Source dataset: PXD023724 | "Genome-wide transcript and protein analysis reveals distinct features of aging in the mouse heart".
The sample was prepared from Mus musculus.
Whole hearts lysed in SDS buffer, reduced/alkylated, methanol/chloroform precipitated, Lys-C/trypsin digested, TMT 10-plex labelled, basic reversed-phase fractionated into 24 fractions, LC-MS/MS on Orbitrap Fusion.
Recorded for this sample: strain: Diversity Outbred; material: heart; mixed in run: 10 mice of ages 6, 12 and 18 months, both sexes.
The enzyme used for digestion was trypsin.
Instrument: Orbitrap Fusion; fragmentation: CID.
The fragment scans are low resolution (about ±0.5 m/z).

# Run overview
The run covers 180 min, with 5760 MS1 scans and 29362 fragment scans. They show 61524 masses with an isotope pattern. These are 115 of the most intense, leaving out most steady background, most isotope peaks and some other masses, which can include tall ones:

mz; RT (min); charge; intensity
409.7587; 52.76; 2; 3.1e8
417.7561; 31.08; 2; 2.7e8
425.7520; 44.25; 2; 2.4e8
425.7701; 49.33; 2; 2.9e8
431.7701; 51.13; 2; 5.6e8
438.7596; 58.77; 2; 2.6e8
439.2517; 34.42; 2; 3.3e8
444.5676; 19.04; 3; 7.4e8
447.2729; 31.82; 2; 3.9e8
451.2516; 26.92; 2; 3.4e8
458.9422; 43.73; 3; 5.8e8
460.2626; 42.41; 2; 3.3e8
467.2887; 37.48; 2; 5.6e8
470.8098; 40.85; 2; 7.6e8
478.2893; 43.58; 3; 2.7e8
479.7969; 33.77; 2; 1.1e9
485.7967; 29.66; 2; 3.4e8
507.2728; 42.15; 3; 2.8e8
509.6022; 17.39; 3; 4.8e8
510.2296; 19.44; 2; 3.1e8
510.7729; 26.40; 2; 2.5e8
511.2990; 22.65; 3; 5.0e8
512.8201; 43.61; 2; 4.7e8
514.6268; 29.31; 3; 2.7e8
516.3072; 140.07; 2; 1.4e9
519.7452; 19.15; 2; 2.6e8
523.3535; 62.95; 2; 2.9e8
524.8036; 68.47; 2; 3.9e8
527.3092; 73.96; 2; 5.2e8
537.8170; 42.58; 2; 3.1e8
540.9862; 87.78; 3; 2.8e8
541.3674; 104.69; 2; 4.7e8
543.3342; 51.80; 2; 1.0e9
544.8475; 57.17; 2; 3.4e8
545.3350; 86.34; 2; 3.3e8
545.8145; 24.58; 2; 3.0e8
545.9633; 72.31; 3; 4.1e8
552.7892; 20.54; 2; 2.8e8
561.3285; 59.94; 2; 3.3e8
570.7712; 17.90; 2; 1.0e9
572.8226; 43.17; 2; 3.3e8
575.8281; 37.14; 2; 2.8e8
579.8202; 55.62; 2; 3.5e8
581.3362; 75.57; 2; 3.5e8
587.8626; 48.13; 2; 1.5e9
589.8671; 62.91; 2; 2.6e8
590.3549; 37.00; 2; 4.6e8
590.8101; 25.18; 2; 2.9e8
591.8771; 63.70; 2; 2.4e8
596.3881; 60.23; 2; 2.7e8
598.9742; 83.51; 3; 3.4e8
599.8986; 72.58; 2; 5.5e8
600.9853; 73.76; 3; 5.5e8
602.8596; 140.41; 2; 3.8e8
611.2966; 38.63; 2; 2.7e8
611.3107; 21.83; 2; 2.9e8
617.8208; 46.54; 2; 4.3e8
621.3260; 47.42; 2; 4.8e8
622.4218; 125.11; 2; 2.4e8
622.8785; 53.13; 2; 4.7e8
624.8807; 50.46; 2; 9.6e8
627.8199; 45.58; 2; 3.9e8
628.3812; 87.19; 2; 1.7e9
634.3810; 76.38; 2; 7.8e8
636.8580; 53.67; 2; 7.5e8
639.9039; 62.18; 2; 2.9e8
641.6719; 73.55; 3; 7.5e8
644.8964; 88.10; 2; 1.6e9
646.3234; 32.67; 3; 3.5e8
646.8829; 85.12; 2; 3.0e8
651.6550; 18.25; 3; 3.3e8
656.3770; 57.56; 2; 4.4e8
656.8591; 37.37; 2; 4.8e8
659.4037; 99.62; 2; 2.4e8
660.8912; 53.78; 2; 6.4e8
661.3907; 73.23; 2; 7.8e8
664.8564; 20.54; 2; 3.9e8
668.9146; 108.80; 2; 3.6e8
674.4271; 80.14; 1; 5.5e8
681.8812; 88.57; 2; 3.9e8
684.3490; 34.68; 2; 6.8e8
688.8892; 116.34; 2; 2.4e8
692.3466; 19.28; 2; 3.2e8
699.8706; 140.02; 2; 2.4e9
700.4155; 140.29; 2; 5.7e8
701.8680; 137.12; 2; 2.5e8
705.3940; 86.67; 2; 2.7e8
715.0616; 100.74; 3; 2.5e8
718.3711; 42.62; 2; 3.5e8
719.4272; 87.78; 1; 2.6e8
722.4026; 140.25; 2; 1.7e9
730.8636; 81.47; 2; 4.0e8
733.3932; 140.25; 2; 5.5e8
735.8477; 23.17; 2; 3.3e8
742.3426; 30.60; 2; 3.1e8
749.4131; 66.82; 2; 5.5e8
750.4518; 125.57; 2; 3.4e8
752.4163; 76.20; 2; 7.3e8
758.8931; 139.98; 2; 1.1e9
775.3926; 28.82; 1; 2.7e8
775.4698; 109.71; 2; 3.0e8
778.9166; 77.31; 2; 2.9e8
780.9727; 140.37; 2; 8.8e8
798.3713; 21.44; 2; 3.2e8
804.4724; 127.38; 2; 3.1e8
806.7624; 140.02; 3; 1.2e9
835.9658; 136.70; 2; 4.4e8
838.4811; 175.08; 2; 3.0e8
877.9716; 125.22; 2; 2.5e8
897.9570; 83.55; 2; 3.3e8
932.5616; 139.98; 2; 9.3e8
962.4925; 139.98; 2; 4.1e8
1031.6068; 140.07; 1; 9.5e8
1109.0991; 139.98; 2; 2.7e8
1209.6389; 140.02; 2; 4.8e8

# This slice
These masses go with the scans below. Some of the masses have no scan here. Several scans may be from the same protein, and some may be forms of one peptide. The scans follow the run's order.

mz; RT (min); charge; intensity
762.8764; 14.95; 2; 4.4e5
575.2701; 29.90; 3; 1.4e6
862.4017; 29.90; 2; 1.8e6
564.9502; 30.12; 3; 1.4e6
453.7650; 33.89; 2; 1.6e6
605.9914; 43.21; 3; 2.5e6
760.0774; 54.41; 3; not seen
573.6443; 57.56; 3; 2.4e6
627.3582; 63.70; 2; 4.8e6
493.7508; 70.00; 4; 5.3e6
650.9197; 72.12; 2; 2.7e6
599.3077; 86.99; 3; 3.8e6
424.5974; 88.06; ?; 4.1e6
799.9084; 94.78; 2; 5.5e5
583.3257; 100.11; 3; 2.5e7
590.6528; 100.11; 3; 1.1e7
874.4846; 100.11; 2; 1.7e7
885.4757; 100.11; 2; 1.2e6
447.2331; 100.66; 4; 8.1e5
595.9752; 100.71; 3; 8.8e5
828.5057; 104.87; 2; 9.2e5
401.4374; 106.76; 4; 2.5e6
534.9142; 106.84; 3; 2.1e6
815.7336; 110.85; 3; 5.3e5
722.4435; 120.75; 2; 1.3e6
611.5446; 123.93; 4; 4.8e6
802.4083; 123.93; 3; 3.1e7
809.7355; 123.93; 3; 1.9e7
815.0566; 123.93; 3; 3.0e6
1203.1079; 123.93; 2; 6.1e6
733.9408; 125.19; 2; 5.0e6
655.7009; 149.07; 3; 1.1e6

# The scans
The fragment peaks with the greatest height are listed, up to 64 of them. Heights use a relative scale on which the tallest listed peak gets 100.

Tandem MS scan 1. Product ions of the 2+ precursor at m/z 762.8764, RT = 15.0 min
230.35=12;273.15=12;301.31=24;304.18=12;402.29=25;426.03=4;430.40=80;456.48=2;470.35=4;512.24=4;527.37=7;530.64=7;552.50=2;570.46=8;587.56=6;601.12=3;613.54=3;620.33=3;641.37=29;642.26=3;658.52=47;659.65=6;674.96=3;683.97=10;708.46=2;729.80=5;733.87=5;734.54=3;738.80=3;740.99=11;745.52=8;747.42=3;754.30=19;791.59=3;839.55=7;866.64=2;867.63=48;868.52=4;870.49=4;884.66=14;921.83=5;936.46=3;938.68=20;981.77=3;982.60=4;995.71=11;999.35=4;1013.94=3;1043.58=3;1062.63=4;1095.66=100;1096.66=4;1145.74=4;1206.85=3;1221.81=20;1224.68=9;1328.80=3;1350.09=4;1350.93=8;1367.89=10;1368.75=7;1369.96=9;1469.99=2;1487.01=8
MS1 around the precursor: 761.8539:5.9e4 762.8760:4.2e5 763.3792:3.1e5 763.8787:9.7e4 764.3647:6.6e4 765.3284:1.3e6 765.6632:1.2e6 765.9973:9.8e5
Assignments: 301.31 is b1; 304.18 is y2; 402.29 is a2; 430.40 is b2; 527.37 is b3; 570.46 is y5-NH3; 587.56 is y5; 613.54 is a4; 641.37 is y6-NH3 or b4; 658.52 is y6; 659.65 is y6 isotope; 754.30 is precursor-H2O++; 866.64 is y8-H2O; 867.63 is b6; 868.52 is b6 isotope; 884.66 is y8; 938.68 is b7; 995.71 is b8; 1095.66 is y10; 1096.66 is y10 isotope; 1206.85 is y11-H2O; 1221.81 is b10; 1224.68 is y11; 1350.93 is b11
Sequences that fit:
  [TMT6plex]-AEPNPEAGPEER - secure

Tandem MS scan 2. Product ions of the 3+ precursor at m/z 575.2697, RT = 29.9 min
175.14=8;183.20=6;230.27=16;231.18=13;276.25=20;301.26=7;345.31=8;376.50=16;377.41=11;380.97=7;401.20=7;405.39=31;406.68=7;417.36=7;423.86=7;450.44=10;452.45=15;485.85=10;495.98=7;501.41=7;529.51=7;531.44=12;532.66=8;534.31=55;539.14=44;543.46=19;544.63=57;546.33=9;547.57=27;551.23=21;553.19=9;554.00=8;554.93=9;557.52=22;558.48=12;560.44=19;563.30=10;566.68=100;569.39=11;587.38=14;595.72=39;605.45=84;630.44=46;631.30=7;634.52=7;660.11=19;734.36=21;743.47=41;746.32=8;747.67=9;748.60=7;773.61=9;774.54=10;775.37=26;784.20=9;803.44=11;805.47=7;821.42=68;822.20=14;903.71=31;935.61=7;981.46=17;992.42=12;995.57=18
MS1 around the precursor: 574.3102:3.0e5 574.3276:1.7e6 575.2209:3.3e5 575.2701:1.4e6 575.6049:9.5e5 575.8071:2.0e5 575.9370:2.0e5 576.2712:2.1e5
Assignments: 175.14 is y1; 276.25 is y2; 301.26 is b1; 405.39 is y3; 452.45 is b6++; 495.98 is b7++; 501.41 is b3; 534.31 is y4; 560.44 is b8++; 569.39 is precursor-H2O+++; 595.72 is b9++; 605.45 is y5; 630.44 is b4; 631.30 is b4 isotope; 734.36 is y6; 743.47 is b5; 775.37 is b12++; 803.44 is y7-H2O; 821.42 is y7; 981.46 is y8
Sequences that fit:
  [TMT6plex]-AEAELC[Carbamidomethyl]SEAEETR - secure

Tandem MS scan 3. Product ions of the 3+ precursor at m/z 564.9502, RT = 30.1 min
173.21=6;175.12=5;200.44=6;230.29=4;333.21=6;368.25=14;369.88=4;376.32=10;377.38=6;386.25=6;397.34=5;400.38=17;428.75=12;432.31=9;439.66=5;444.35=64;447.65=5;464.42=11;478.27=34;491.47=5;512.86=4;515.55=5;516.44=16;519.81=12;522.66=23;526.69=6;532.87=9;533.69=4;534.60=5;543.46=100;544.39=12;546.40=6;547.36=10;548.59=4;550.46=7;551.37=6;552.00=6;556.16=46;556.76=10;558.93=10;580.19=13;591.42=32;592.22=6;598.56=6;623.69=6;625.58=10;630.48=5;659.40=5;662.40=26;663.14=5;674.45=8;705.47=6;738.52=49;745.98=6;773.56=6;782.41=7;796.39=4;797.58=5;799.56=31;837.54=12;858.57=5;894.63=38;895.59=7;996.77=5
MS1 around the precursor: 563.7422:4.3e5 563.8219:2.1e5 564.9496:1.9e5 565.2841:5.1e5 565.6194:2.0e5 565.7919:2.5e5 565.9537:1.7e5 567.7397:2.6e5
Assignments: 175.12 is y1; 369.88 is y6++; 400.38 is b5++; 428.75 is b6++; 444.35 is b2; 478.27 is b7++; 516.44 is y9++ or y4-H2O; 552.00 is b8++; 580.19 is b9++; 591.42 is y5; 592.22 is y5 isotope; 625.58 is y11++; 662.40 is b4; 738.52 is y6; 799.56 is b5; 837.54 is y7; 894.63 is y8; 895.59 is y8 isotope
Sequences that fit:
  [TMT6plex]-VDAM[Oxidation]HGVM[Oxidation]GPYVR - secure

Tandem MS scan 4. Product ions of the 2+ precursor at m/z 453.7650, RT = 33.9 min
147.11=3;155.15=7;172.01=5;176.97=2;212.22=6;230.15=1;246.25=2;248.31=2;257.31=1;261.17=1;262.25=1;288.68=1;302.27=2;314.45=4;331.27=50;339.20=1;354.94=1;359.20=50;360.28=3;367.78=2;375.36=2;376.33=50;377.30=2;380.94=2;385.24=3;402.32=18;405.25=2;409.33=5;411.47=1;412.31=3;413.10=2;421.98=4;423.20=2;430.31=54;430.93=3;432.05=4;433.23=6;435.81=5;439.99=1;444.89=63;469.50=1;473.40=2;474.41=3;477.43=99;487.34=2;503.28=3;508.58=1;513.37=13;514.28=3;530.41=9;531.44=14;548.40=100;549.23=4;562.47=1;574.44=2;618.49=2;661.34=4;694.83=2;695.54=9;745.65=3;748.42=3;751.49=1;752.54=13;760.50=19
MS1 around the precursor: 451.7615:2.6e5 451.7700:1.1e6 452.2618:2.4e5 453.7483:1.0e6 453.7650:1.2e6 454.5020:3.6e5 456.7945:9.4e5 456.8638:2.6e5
Assignments: 155.15 is b2; 212.22 is b3; 359.20 is b4; 360.28 is b4 isotope; 376.33 is y1; 377.30 is y1 isotope; 402.32 is a5; 412.31 is b5-H2O; 430.31 is b5; 444.89 is precursor-H2O++; 477.43 is y2; 513.37 is b6-H2O; 514.28 is b6-H2O isotope; 530.41 is y3-H2O; 531.44 is b6 or y3-NH3; 548.40 is y3; 549.23 is y3 isotope; 695.54 is y4; 752.54 is y5
Sequences that fit:
  GPGFATK[TMT6plex] - secure

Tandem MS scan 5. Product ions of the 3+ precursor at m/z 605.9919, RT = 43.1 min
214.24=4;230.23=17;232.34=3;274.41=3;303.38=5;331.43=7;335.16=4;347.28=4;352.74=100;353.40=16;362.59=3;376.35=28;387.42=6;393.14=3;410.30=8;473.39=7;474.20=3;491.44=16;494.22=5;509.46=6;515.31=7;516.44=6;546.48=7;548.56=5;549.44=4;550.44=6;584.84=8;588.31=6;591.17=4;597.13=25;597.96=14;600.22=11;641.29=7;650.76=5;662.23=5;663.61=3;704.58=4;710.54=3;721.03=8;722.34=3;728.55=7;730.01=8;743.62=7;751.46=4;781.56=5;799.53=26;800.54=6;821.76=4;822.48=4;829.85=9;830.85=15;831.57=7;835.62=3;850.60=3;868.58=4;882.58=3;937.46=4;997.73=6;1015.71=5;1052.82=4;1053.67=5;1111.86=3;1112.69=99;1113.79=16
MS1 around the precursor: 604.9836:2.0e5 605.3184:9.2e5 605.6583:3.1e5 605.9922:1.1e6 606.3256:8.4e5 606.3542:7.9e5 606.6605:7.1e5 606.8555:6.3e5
Assignments: 303.38 is a1; 331.43 is b1; 352.74 is y4++; 376.35 is y1; 410.30 is y5++; 473.39 is y2-H2O; 474.20 is y2-H2O isotope; 491.44 is y2; 509.46 is y7++; 600.22 is precursor-H2O+++; 663.61 is b10++; 704.58 is y4; 710.54 is b4-H2O; 721.03 is b11++; 728.55 is b4; 743.62 is y11++; 781.56 is b5-H2O; 799.53 is b5; 800.54 is b5 isotope; 997.73 is b7; 1112.69 is b8; 1113.79 is b8 isotope
Sequences that fit:
  [TMT6plex]-TYFSAPTN[Deamidated]GRDK[TMT6plex] - secure

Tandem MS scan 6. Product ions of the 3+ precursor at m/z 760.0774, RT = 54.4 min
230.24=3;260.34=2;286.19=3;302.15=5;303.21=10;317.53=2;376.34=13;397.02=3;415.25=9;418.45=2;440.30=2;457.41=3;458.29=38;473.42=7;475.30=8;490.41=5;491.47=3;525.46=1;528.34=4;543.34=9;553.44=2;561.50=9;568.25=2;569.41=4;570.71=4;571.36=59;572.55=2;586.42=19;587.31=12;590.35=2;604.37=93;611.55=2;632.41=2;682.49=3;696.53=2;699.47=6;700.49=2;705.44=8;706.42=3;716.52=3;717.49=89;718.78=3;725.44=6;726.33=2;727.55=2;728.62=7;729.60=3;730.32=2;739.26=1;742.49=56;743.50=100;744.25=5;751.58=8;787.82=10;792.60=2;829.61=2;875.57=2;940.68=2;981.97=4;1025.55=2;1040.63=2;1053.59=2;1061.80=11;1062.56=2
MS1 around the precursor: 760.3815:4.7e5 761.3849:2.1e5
Assignments: 376.34 is y1; 415.25 is y5++; 473.42 is y2; 561.50 is b9++; 705.44 is b4; 706.42 is b4 isotope; 742.49 is y4; 787.82 is y13++
Sequences that fit:
  [TMT6plex]-SC[Carbamidomethyl]IDGNSGTSIQSLRPK[TMT6plex] - probable

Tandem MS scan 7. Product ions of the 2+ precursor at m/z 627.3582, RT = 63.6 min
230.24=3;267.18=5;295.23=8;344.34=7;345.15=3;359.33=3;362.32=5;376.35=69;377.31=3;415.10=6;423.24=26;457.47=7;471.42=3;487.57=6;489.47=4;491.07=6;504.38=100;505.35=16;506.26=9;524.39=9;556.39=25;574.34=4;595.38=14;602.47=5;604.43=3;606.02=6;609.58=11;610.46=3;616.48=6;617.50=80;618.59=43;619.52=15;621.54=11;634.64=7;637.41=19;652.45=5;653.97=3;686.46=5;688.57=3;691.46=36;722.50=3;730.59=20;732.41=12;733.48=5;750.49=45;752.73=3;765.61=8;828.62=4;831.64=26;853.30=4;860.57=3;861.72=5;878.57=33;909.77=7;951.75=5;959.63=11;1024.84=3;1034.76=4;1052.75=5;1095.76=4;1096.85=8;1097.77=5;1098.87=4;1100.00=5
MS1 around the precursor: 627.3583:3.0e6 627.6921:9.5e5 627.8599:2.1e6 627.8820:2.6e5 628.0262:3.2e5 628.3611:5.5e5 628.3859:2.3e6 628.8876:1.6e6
Assignments: 267.18 is a2; 295.23 is b2; 359.33 is y1-NH3; 376.35 is y1; 377.31 is y1 isotope; 423.24 is b3; 504.38 is y2; 505.35 is y2 isotope; 524.39 is b4; 617.50 is y3; 637.41 is b5; 722.50 is a6; 730.59 is y4; 732.41 is b6-H2O; 750.49 is b6; 831.64 is y5; 860.57 is b7-H2O; 878.57 is b7; 959.63 is y6
Sequences that fit:
  M[Oxidation]FQTLIQK[TMT6plex] - secure

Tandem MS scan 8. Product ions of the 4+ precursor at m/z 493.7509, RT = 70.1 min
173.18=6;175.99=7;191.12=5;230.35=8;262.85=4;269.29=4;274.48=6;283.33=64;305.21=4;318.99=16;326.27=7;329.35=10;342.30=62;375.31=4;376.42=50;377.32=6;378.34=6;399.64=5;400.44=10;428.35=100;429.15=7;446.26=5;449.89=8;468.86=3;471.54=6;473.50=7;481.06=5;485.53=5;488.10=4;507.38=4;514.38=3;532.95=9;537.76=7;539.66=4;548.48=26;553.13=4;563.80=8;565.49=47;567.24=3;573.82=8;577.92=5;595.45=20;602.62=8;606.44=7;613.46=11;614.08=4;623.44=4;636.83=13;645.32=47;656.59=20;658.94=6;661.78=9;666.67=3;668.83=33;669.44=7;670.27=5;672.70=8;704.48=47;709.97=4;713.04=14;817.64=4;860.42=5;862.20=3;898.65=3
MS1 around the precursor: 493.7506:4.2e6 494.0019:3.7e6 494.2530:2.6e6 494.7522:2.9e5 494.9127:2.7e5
Assignments: 283.33 is b3++; 318.99 is b4++; 329.35 is b1; 376.42 is y1; 377.32 is y1 isotope; 400.44 is a2; 428.35 is b2; 449.89 is b6++; 548.48 is y3; 565.49 is b3; 595.45 is y8++; 656.59 is b9++; 668.83 is y9++; 704.48 is y10++; 713.04 is b10++; 898.65 is b6
Sequences that fit:
  [TMT6plex]-VVHAFDM[Oxidation]EDLGDK[TMT6plex] and a sodium ion in place of a proton (+21.982 Da), position not fixed by the fragments - probable

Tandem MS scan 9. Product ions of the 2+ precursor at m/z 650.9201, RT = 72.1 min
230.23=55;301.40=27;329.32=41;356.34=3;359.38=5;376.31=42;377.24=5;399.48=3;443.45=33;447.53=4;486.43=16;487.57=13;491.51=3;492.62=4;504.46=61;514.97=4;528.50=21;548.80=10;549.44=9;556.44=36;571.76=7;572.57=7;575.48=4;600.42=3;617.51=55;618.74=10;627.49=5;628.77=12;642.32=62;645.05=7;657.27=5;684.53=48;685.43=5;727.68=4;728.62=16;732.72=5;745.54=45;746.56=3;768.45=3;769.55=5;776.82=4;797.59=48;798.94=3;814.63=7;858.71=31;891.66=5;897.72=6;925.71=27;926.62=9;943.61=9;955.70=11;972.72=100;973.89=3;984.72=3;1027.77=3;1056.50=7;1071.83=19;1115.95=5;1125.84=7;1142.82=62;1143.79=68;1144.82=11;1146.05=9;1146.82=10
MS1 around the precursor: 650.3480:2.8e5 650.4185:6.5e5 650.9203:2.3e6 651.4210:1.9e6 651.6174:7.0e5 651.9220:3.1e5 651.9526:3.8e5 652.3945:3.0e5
Assignments: 301.40 is a1; 329.32 is b1; 359.38 is y1-NH3; 376.31 is y1; 377.24 is y1 isotope; 443.45 is b2; 486.43 is y2-H2O; 504.46 is y2; 528.50 is a3; 556.44 is b3; 600.42 is y3-NH3; 617.51 is y3; 642.32 is precursor-H2O++; 684.53 is b4; 685.43 is b4 isotope; 728.62 is y4-NH3; 745.54 is y4; 746.56 is y4 isotope; 797.59 is b5; 858.71 is y5; 897.72 is a6; 925.71 is b6; 926.62 is b6 isotope; 955.70 is y6-NH3; 972.72 is y6; 973.89 is y6 isotope
Sequences that fit:
  [TMT6plex]-VNLQIQK[TMT6plex] - secure

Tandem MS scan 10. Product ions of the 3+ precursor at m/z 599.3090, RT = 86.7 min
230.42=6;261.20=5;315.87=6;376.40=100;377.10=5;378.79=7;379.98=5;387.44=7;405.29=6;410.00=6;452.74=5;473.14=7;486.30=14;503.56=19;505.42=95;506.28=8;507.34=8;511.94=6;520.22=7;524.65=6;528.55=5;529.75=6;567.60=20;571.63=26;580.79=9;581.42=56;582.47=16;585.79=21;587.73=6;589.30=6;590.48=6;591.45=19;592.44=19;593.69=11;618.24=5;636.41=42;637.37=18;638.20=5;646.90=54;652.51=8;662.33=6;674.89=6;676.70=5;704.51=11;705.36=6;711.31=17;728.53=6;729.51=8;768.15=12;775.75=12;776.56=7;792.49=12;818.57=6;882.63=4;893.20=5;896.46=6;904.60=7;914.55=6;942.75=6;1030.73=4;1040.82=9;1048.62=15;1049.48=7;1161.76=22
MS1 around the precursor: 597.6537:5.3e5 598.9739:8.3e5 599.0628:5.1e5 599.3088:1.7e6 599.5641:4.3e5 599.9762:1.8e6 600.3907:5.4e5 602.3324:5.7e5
Assignments: nothing assigned
Sequences that fit: unidentified

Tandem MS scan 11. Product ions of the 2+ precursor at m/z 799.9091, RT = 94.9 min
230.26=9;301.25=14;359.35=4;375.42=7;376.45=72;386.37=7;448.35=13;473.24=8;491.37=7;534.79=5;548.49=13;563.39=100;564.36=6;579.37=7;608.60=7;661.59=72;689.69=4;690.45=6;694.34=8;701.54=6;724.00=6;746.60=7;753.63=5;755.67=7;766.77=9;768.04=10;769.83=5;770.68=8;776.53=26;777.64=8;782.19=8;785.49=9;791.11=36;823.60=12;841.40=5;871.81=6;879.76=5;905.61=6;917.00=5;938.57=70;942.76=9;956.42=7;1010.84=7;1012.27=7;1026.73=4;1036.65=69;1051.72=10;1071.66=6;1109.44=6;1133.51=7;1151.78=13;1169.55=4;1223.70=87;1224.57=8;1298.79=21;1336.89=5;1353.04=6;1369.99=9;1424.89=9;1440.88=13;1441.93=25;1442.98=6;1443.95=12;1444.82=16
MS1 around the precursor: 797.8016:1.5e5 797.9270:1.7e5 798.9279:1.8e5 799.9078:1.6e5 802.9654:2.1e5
Assignments: 301.25 is b1; 359.35 is y1-NH3; 376.45 is y1; 448.35 is b2; 491.37 is y2; 548.49 is y3; 563.39 is b3; 564.36 is b3 isotope; 661.59 is y4; 776.53 is y5; 777.64 is y5 isotope; 791.11 is precursor-H2O++; 823.60 is b5; 905.61 is y6; 938.57 is b6; 1036.65 is y7; 1051.72 is b7; 1151.78 is y8; 1223.70 is b9; 1224.57 is b9 isotope; 1298.79 is y9
Sequences that fit:
  [TMT6plex]-AFDMEDLGDK[TMT6plex] - secure

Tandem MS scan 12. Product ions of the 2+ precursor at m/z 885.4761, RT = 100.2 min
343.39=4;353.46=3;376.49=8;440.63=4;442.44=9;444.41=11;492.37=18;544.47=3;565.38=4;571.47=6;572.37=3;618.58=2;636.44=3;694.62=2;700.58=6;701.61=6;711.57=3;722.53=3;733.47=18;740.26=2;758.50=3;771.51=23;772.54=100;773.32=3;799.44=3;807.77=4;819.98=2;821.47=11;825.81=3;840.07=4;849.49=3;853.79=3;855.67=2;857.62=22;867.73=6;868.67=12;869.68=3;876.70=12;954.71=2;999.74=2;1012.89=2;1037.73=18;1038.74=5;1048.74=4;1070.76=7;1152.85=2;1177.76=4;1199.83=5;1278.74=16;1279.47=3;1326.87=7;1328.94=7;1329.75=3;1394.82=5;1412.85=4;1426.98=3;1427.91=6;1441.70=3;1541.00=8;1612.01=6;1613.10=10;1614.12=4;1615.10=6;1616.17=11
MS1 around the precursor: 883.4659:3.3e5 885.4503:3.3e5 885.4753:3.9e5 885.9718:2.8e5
Assignments: 343.39 is b1; 376.49 is y1; 442.44 is b2; 571.47 is b3; 700.58 is b4; 758.50 is y4; 771.51 is b5; 868.67 is y5-H2O; 869.68 is y5-H2O isotope; 876.70 is precursor-H2O++; 999.74 is y6; 1012.89 is b7; 1070.76 is y7; 1199.83 is y8; 1328.94 is y9; 1329.75 is y9 isotope; 1394.82 is b10; 1427.91 is y10
Sequences that fit:
  [TMT6plex]-LVEEAIQC[Carbamidomethyl]AEK[TMT6plex] and a sodium ion in place of a proton (+21.982 Da), position not fixed by the fragments - probable

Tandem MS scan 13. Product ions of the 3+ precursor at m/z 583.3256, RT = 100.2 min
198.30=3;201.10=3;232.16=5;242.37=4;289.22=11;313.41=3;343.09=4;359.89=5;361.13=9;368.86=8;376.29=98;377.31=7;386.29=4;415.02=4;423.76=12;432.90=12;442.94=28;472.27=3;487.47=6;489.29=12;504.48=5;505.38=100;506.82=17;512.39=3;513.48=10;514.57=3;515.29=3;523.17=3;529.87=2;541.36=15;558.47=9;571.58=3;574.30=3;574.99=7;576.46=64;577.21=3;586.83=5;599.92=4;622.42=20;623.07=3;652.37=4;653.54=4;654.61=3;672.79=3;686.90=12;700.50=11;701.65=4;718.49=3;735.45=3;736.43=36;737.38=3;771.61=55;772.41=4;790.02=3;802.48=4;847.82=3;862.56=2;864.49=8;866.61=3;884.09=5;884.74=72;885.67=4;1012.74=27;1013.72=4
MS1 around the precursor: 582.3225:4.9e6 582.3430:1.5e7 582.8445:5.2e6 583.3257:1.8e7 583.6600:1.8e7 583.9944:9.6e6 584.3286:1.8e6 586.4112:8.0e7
Relative to scan 12, the neutral mass is about 21.98 Da lighter. Recurring here: that scan's b3, b4, b5, b7 and y1. Moved by the same mass: scan 12's y4 to 736.43.
Assignments: 368.86 is y4++; 376.29 is y1; 386.29 is b5++; 423.76 is y5-H2O++; 432.90 is y5++; 442.94 is b6++; 487.47 is y2-H2O; 489.29 is y6++; 505.38 is y2; 506.82 is b7++; 558.47 is y3-H2O; 571.58 is b3; 576.46 is y3; 622.42 is b9++; 686.90 is b10++; 700.50 is b4; 701.65 is b4 isotope; 718.49 is y4-H2O; 736.43 is y4; 737.38 is y4 isotope; 771.61 is b5; 772.41 is b5 isotope; 864.49 is y5; 866.61 is b6-H2O; 884.74 is b6; 885.67 is b6 isotope; 1012.74 is b7; 1013.72 is b7 isotope
Sequences that fit:
  [TMT6plex]-LVEEAIQC[Carbamidomethyl]AEK[TMT6plex] - secure

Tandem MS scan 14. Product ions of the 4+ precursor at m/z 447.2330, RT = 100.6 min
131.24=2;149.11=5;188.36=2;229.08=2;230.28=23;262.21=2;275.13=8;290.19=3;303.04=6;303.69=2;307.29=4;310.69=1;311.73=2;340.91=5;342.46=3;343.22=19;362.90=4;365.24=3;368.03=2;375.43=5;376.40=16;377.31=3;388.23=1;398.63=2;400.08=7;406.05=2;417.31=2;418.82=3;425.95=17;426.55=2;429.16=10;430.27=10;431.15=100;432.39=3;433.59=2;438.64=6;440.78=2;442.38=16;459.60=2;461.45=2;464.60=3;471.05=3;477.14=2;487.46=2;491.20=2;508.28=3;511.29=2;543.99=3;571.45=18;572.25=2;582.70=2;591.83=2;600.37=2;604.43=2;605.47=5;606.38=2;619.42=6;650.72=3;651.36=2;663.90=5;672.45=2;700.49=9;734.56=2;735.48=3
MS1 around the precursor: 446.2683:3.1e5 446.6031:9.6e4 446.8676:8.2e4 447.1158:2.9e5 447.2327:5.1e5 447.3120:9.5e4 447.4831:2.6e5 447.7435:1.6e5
Compared with scan 13, this peptide measures about 37.95 Da heavier. The peaks in common include scan 13's b3, b4 and y1. Shifted by that mass, divided by the ion's charge: scan 13's y6++ to 508.28.
Assignments: 343.22 is b1; 376.40 is y1; 442.38 is b2; 508.28 is y6++; 543.99 is y7++; 571.45 is b3; 700.49 is b4
Sequences that fit:
  [TMT6plex]-LVEEAIQC[Carbamidomethyl]AEK[TMT6plex] and a calcium ion in place of two protons (+37.947 Da), position not fixed by the fragments - probable

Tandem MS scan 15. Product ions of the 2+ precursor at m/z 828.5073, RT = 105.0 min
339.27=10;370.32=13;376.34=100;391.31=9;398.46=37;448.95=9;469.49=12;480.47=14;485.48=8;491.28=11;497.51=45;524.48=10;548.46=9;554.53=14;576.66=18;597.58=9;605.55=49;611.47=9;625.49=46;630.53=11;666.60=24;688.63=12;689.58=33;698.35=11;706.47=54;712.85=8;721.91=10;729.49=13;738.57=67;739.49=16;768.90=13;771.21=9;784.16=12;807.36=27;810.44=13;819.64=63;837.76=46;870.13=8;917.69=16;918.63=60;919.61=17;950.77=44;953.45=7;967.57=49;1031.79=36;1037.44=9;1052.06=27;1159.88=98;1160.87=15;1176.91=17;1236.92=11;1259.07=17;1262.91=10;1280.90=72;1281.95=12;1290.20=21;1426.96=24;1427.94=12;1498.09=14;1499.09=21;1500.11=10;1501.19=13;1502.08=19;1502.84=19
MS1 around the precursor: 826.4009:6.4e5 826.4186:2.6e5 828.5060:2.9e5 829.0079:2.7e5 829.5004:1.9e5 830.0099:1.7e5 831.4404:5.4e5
Assignments: 370.32 is a2; 376.34 is y1; 398.46 is b2; 469.49 is a3; 480.47 is b3-NH3; 497.51 is b3; 548.46 is y3; 554.53 is b4; 597.58 is a5; 605.55 is y4; 625.49 is b5; 688.63 is y5-H2O; 706.47 is y5; 738.57 is b6; 739.49 is b6 isotope; 837.76 is b7; 918.63 is y7; 919.61 is y7 isotope; 950.77 is b8; 1031.79 is y8; 1159.88 is y10; 1160.87 is y10 isotope; 1262.91 is b12-H2O; 1280.90 is b12; 1281.95 is b12 isotope
Sequences that fit:
  [TMT6plex]-PAVGAIVLTGGDK[TMT6plex] - secure

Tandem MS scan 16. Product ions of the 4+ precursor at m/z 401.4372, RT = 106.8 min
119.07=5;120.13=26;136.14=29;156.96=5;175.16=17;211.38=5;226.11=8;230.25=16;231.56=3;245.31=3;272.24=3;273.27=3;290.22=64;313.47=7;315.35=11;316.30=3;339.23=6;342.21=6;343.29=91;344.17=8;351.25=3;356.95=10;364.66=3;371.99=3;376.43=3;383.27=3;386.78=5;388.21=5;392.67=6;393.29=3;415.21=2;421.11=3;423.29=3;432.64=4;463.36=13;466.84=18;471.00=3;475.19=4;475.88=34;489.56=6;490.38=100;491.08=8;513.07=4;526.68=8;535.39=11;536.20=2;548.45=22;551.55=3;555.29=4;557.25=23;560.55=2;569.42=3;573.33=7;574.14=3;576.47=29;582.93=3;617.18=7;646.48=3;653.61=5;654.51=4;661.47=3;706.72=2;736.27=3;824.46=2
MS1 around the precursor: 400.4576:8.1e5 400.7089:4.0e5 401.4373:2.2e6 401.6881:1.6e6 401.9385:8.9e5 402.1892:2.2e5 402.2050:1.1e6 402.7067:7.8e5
Assignments: 120.13 is imm(F); 136.14 is imm(Y); 175.16 is y1; 290.22 is y2; 315.35 is a1; 343.29 is b1; 466.84 is y8-H2O++; 475.88 is y8++; 490.38 is b2; 548.45 is y9-H2O++; 557.25 is y9++
Sequences that fit:
  [TMT6plex]-LFYSTFATDDR plus a calcium ion in place of two protons (+37.947 Da), site not determined - probable

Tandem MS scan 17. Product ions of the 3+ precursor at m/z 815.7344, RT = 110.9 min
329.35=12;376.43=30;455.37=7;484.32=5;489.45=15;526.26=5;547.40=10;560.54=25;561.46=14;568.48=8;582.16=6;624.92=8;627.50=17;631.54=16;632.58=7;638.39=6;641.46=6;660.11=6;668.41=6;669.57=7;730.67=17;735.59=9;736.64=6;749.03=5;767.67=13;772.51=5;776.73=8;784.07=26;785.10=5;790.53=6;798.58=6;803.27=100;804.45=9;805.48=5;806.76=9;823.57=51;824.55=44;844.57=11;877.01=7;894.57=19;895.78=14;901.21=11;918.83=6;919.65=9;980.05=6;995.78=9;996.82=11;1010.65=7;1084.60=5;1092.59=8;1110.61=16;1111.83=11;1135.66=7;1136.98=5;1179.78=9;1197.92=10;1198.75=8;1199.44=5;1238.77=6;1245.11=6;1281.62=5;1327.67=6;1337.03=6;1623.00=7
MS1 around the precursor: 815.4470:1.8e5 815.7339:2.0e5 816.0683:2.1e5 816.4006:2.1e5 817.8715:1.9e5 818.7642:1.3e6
Assignments: 329.35 is b1; 455.37 is y4; 489.45 is y10-H2O++; 526.26 is y5; 547.40 is b3; 568.48 is b8++; 624.92 is b9++; 627.50 is y6; 668.41 is b10++; 767.67 is b12-H2O++; 772.51 is b5-H2O; 776.73 is b12++; 790.53 is b5; 803.27 is b13-H2O++; 823.57 is y8; 894.57 is y9; 901.21 is b15-H2O++; 1110.61 is y11; 1135.66 is b8; 1623.00 is b13
Sequences that fit:
  [TMT6plex]-VFAENQC[Carbamidomethyl]GLSDTAPVTADLAH - secure

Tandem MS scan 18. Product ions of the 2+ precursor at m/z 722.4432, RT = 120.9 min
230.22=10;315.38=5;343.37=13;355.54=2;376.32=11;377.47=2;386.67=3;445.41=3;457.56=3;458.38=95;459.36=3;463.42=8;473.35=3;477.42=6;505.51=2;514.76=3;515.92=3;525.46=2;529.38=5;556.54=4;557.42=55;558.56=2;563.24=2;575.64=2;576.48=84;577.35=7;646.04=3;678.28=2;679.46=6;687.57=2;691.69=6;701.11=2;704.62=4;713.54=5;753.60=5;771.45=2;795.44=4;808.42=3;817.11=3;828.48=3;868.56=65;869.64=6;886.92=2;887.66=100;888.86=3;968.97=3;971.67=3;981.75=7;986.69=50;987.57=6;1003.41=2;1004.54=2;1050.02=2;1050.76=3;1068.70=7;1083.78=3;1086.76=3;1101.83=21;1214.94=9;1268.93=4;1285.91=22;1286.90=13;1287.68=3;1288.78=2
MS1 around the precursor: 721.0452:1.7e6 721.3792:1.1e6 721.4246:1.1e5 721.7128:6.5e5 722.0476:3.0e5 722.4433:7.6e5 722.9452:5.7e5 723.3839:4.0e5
Assignments: 315.38 is a1; 343.37 is b1; 376.32 is y1; 377.47 is y1 isotope; 445.41 is y2-H2O; 458.38 is b2; 459.36 is b2 isotope; 463.42 is y2; 529.38 is a3; 557.42 is b3; 576.48 is y3; 577.35 is y3 isotope; 713.54 is precursor-H2O++; 753.60 is b5; 868.56 is b6; 887.66 is y6; 981.75 is b7; 986.69 is y7; 987.57 is y7 isotope; 1050.76 is b8-H2O; 1068.70 is b8; 1083.78 is y8-H2O; 1101.83 is y8
Sequences that fit:
  [TMT6plex]-LDVPVDLSK[TMT6plex] - secure

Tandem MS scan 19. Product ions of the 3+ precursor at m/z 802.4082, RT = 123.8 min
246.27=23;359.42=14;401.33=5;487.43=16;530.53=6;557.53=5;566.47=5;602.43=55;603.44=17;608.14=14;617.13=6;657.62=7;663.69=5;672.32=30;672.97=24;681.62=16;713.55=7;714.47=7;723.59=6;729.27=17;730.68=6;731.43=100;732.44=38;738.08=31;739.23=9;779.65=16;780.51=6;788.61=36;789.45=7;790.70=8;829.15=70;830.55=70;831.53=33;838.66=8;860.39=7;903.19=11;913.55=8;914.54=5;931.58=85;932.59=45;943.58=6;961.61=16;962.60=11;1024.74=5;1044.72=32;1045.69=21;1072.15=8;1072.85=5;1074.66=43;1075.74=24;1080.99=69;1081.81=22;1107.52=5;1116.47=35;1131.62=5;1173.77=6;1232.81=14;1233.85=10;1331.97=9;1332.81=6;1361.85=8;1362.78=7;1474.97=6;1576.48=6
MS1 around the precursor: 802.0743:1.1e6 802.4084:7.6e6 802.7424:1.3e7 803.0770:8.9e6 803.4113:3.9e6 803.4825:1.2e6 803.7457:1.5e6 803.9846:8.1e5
Assignments: 246.27 is y2; 359.42 is y3; 487.43 is y4; 530.53 is b2; 566.47 is b8++; 602.43 is y5; 608.14 is b9-H2O++; 617.13 is b9++; 657.62 is y12-H2O++; 672.32 is b10-H2O++; 681.62 is b10++; 713.55 is y6-H2O; 731.43 is y6; 732.44 is y6 isotope; 738.08 is b11++; 779.65 is b12-H2O++; 788.61 is b12++; 829.15 is b13-H2O++; 830.55 is y7; 831.53 is y7 isotope; 860.39 is b5; 913.55 is y8-H2O; 931.58 is y8; 932.59 is y8 isotope; 943.58 is b6-H2O; 961.61 is b6; 962.60 is b6 isotope; 1044.72 is y9; 1045.69 is y9 isotope; 1074.66 is b7; 1075.74 is b7 isotope; 1080.99 is b17++; 1116.47 is b18++; 1131.62 is b8; 1173.77 is y10; 1232.81 is b9; 1233.85 is b9 isotope; 1331.97 is y12; 1332.81 is y12 isotope; 1361.85 is b10; 1362.78 is b10 isotope; 1474.97 is b11
Sequences that fit:
  [TMT6plex]-WNTDNTLGTEITVEDQLAR - secure

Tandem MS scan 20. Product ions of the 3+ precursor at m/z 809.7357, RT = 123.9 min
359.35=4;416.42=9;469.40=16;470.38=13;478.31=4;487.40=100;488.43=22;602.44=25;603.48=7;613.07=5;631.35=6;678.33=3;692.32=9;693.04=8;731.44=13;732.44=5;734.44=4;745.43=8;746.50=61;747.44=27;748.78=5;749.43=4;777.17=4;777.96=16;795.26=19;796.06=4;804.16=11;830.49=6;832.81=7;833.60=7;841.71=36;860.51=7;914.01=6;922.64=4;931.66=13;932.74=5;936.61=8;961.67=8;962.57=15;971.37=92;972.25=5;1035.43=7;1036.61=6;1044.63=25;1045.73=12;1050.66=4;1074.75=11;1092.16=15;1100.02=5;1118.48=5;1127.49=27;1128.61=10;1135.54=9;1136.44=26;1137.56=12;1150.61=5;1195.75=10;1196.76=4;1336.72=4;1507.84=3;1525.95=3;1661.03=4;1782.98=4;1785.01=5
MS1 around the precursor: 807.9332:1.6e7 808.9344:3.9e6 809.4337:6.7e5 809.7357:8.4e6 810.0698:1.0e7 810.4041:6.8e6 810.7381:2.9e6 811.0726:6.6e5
Relative to scan 19, the neutral mass is about 21.98 Da heavier. The peaks in common include scan 19's b7, y3, y4, y5, y6, y7, y8 and y9. Shifted by that mass, divided by the ion's charge: that scan's b10++ to 692.32, b18++ to 1127.49, y10 to 1195.75.
Assignments: 359.35 is y3; 416.42 is b1; 469.40 is y4-H2O; 487.40 is y4; 488.43 is y4 isotope; 602.44 is y5; 631.35 is b3; 692.32 is b10++; 731.44 is y6; 732.44 is y6 isotope; 746.50 is b4; 747.44 is b4 isotope; 804.16 is precursor-H2O+++; 830.49 is y7; 841.71 is y15++; 860.51 is b5; 931.66 is y8; 932.74 is y8 isotope; 961.67 is b6; 971.37 is b15++; 1044.63 is y9; 1045.73 is y9 isotope; 1074.75 is b7; 1127.49 is b18++; 1195.75 is y10; 1196.76 is y10 isotope; 1336.72 is y12-NH3
Sequences that fit:
  [TMT6plex]-WNTDNTLGTEITVEDQLAR with a sodium ion in place of a proton (+21.982 Da); the site is not settled - probable

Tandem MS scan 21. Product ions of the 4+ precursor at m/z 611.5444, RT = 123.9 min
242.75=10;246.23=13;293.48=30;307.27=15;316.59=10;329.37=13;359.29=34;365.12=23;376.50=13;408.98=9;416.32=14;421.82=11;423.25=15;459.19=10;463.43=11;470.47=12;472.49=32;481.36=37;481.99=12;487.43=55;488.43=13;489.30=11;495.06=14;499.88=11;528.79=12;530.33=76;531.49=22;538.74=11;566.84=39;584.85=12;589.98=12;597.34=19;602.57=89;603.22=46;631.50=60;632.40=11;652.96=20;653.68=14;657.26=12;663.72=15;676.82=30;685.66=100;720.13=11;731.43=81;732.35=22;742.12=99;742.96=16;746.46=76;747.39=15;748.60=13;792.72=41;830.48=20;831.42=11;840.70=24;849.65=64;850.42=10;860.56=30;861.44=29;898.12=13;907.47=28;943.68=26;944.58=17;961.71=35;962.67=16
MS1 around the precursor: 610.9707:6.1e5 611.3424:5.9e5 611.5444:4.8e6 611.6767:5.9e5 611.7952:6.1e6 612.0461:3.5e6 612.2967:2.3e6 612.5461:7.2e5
Relative to scan 19, this peptide measures about 37.95 Da heavier. The peaks in common include that scan's b5, b6, y2, y3, y4, y5, y6 and y7.
Assignments: 246.23 is y2; 359.29 is y3; 416.32 is b1; 487.43 is y4; 488.43 is y4 isotope; 530.33 is b2; 531.49 is b2 isotope; 602.57 is y5; 631.50 is b3; 632.40 is b3 isotope; 657.26 is y11++; 685.66 is y12++; 731.43 is y6; 732.35 is y6 isotope; 742.12 is y13++; 746.46 is b4; 747.39 is b4 isotope; 792.72 is y14++; 830.48 is y7; 831.42 is y7 isotope; 849.65 is y15++; 860.56 is b5; 961.71 is b6; 962.67 is b6 isotope
Sequences that fit:
  [TMT6plex]-WNTDNTLGTEITVEDQLAR with a calcium ion in place of two protons (+37.947 Da); the site is not settled - probable

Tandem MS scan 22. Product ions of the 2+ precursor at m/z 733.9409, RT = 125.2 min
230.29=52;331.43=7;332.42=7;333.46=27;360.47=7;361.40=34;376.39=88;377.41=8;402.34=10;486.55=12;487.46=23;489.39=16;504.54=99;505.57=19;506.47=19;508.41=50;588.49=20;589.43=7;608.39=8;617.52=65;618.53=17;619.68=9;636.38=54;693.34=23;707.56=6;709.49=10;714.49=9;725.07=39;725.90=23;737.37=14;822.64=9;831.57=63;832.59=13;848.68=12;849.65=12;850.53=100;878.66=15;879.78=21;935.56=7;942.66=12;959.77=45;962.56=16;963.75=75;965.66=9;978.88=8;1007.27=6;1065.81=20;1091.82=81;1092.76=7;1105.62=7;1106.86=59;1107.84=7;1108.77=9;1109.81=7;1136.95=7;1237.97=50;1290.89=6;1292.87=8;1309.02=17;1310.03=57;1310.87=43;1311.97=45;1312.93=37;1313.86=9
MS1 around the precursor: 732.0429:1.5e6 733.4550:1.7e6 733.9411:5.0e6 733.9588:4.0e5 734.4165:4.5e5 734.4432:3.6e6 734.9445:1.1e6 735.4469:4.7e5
Compared with scan 7, the neutral mass is about 213.17 Da heavier. Recurring here: scan 7's y1, y2, y3, y5 and y6. Moved by the same mass: scan 7's b2 to 508.41, b3 to 636.38, b4 to 737.37, b5 to 850.53, b6 to 963.75.
Assignments: 333.46 is a1; 361.40 is b1; 376.39 is y1; 377.41 is y1 isotope; 486.55 is y2-H2O; 487.46 is y2-NH3; 504.54 is y2; 505.57 is y2 isotope; 508.41 is b2; 608.39 is a3; 617.52 is y3; 636.38 is b3; 709.49 is a4; 725.07 is precursor-H2O++; 737.37 is b4; 822.64 is a5; 831.57 is y5; 850.53 is b5; 935.56 is a6; 942.66 is y6-NH3; 959.77 is y6; 963.75 is b6; 1091.82 is b7; 1092.76 is b7 isotope; 1106.86 is y7; 1107.84 is y7 isotope
Sequences that fit:
  [TMT6plex]-MFQTLIQK[TMT6plex] - secure

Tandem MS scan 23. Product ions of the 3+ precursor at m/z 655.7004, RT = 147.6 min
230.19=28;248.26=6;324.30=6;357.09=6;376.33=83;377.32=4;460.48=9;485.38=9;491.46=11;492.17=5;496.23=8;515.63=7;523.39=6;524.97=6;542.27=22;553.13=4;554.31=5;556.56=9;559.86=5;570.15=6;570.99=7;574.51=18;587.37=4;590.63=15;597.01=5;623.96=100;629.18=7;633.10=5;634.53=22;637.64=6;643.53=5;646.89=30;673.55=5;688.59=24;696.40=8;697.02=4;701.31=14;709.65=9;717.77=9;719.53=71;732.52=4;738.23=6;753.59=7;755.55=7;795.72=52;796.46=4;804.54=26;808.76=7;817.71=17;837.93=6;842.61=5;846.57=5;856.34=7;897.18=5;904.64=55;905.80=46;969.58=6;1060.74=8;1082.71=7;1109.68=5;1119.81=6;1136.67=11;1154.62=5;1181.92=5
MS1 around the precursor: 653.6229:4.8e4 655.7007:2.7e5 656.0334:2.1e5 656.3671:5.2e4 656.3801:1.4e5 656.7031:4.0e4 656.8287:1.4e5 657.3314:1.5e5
Assignments: 376.33 is y1; 377.32 is y1 isotope; 460.48 is b2; 485.38 is y6++; 491.46 is y2; 542.27 is y7++; 556.56 is b3-H2O; 574.51 is b3; 590.63 is y3; 623.96 is b9++; 688.59 is b10++; 696.40 is y10++; 719.53 is y4; 738.23 is b11++; 753.59 is y11++; 795.72 is b12++; 969.58 is y6; 1082.71 is y7; 1109.68 is b8; 1181.92 is y8
Sequences that fit:
  [TMT6plex]-TENPLVLIDEVDK[TMT6plex] and a sodium ion in place of a proton (+21.982 Da), position not fixed by the fragments - probable

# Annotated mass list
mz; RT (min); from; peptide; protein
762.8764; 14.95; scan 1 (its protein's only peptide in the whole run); [TMT6plex]-AEPNPEAGPEER; Dgkz (rests on one peptide)
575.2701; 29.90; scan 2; [TMT6plex]-AEAELC[Carbamidomethyl]SEAEETR; Myh14
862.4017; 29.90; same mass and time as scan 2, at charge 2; [TMT6plex]-AEAELC[Carbamidomethyl]SEAEETR; Myh14
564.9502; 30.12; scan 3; [TMT6plex]-VDAM[Oxidation]HGVM[Oxidation]GPYVR; Pgm5
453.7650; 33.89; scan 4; GPGFATK[TMT6plex]; Fbn1
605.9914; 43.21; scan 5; [TMT6plex]-TYFSAPTN[Deamidated]GRDK[TMT6plex]; Col6a6 (or a close relative)
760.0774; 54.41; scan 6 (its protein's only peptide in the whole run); [TMT6plex]-SC[Carbamidomethyl]IDGNSGTSIQSLRPK[TMT6plex]; Abhd5 (rests on one peptide)
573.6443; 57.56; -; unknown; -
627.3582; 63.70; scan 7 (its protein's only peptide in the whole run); M[Oxidation]FQTLIQK[TMT6plex]; Atp5mj (rests on one peptide)
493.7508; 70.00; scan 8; [TMT6plex]-VVHAFDM[Oxidation]EDLGDK[TMT6plex] plus a sodium ion in place of a proton (+21.982 Da), site not determined; Cisd1
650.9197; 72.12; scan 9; [TMT6plex]-VNLQIQK[TMT6plex]; Cisd1
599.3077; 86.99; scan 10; unknown; -
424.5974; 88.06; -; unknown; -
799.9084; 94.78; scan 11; [TMT6plex]-AFDMEDLGDK[TMT6plex]; Cisd1
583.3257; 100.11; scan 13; [TMT6plex]-LVEEAIQC[Carbamidomethyl]AEK[TMT6plex]; Echs1
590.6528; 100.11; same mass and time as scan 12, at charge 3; [TMT6plex]-LVEEAIQC[Carbamidomethyl]AEK[TMT6plex] plus a sodium ion in place of a proton (+21.982 Da), site not determined; Echs1
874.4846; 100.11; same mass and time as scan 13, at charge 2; [TMT6plex]-LVEEAIQC[Carbamidomethyl]AEK[TMT6plex]; Echs1
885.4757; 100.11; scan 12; [TMT6plex]-LVEEAIQC[Carbamidomethyl]AEK[TMT6plex] with a sodium ion in place of a proton (+21.982 Da) (unlocalised); Echs1
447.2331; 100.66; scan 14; [TMT6plex]-LVEEAIQC[Carbamidomethyl]AEK[TMT6plex] with a calcium ion in place of two protons (+37.947 Da) (unlocalised); Echs1
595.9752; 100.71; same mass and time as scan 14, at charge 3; [TMT6plex]-LVEEAIQC[Carbamidomethyl]AEK[TMT6plex], carrying a calcium ion in place of two protons (+37.947 Da) at an undetermined site; Echs1
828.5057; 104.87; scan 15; [TMT6plex]-PAVGAIVLTGGDK[TMT6plex]; Echs1
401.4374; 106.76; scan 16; [TMT6plex]-LFYSTFATDDR + a calcium ion in place of two protons (+37.947 Da) (site open); Echs1
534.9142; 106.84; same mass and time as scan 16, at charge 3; [TMT6plex]-LFYSTFATDDR with a calcium ion in place of two protons (+37.947 Da); the site is not settled; Echs1
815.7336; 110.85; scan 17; [TMT6plex]-VFAENQC[Carbamidomethyl]GLSDTAPVTADLAH; Mybphl
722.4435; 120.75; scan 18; [TMT6plex]-LDVPVDLSK[TMT6plex]; Lonp1
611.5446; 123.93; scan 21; [TMT6plex]-WNTDNTLGTEITVEDQLAR + a calcium ion in place of two protons (+37.947 Da) (site open); Vdac1
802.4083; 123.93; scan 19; [TMT6plex]-WNTDNTLGTEITVEDQLAR; Vdac1
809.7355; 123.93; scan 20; [TMT6plex]-WNTDNTLGTEITVEDQLAR, carrying a sodium ion in place of a proton (+21.982 Da) at an undetermined site; Vdac1
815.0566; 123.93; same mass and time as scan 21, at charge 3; [TMT6plex]-WNTDNTLGTEITVEDQLAR with a calcium ion in place of two protons (+37.947 Da); the site is not settled; Vdac1
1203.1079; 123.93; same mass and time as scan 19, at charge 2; [TMT6plex]-WNTDNTLGTEITVEDQLAR; Vdac1
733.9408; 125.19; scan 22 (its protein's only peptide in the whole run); [TMT6plex]-MFQTLIQK[TMT6plex]; Atp5mj (rests on one peptide)
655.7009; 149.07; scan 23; [TMT6plex]-TENPLVLIDEVDK[TMT6plex] with a sodium ion in place of a proton (+21.982 Da); the site is not settled; Lonp1

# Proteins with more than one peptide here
- Scans 8, 9 and 11: 3 peptides of CDGSH iron-sulfur domain-containing protein 1 (Cisd1, Q91WS0). These scans cover residues 45-51 and 56-68 of its 108 residues.
- Scans 12, 13, 14, 15 and 16: 3 peptides of Enoyl-CoA hydratase, mitochondrial (Echs1, Q8BH95). These scans cover residues 80-92, 218-228 and 262-272 of its 290 residues.
- Scans 18 and 23: 2 peptides of Lon protease homolog, mitochondrial (Lonp1, Q8CGK3). These scans cover residues 571-583 and 613-621 of its 949 residues.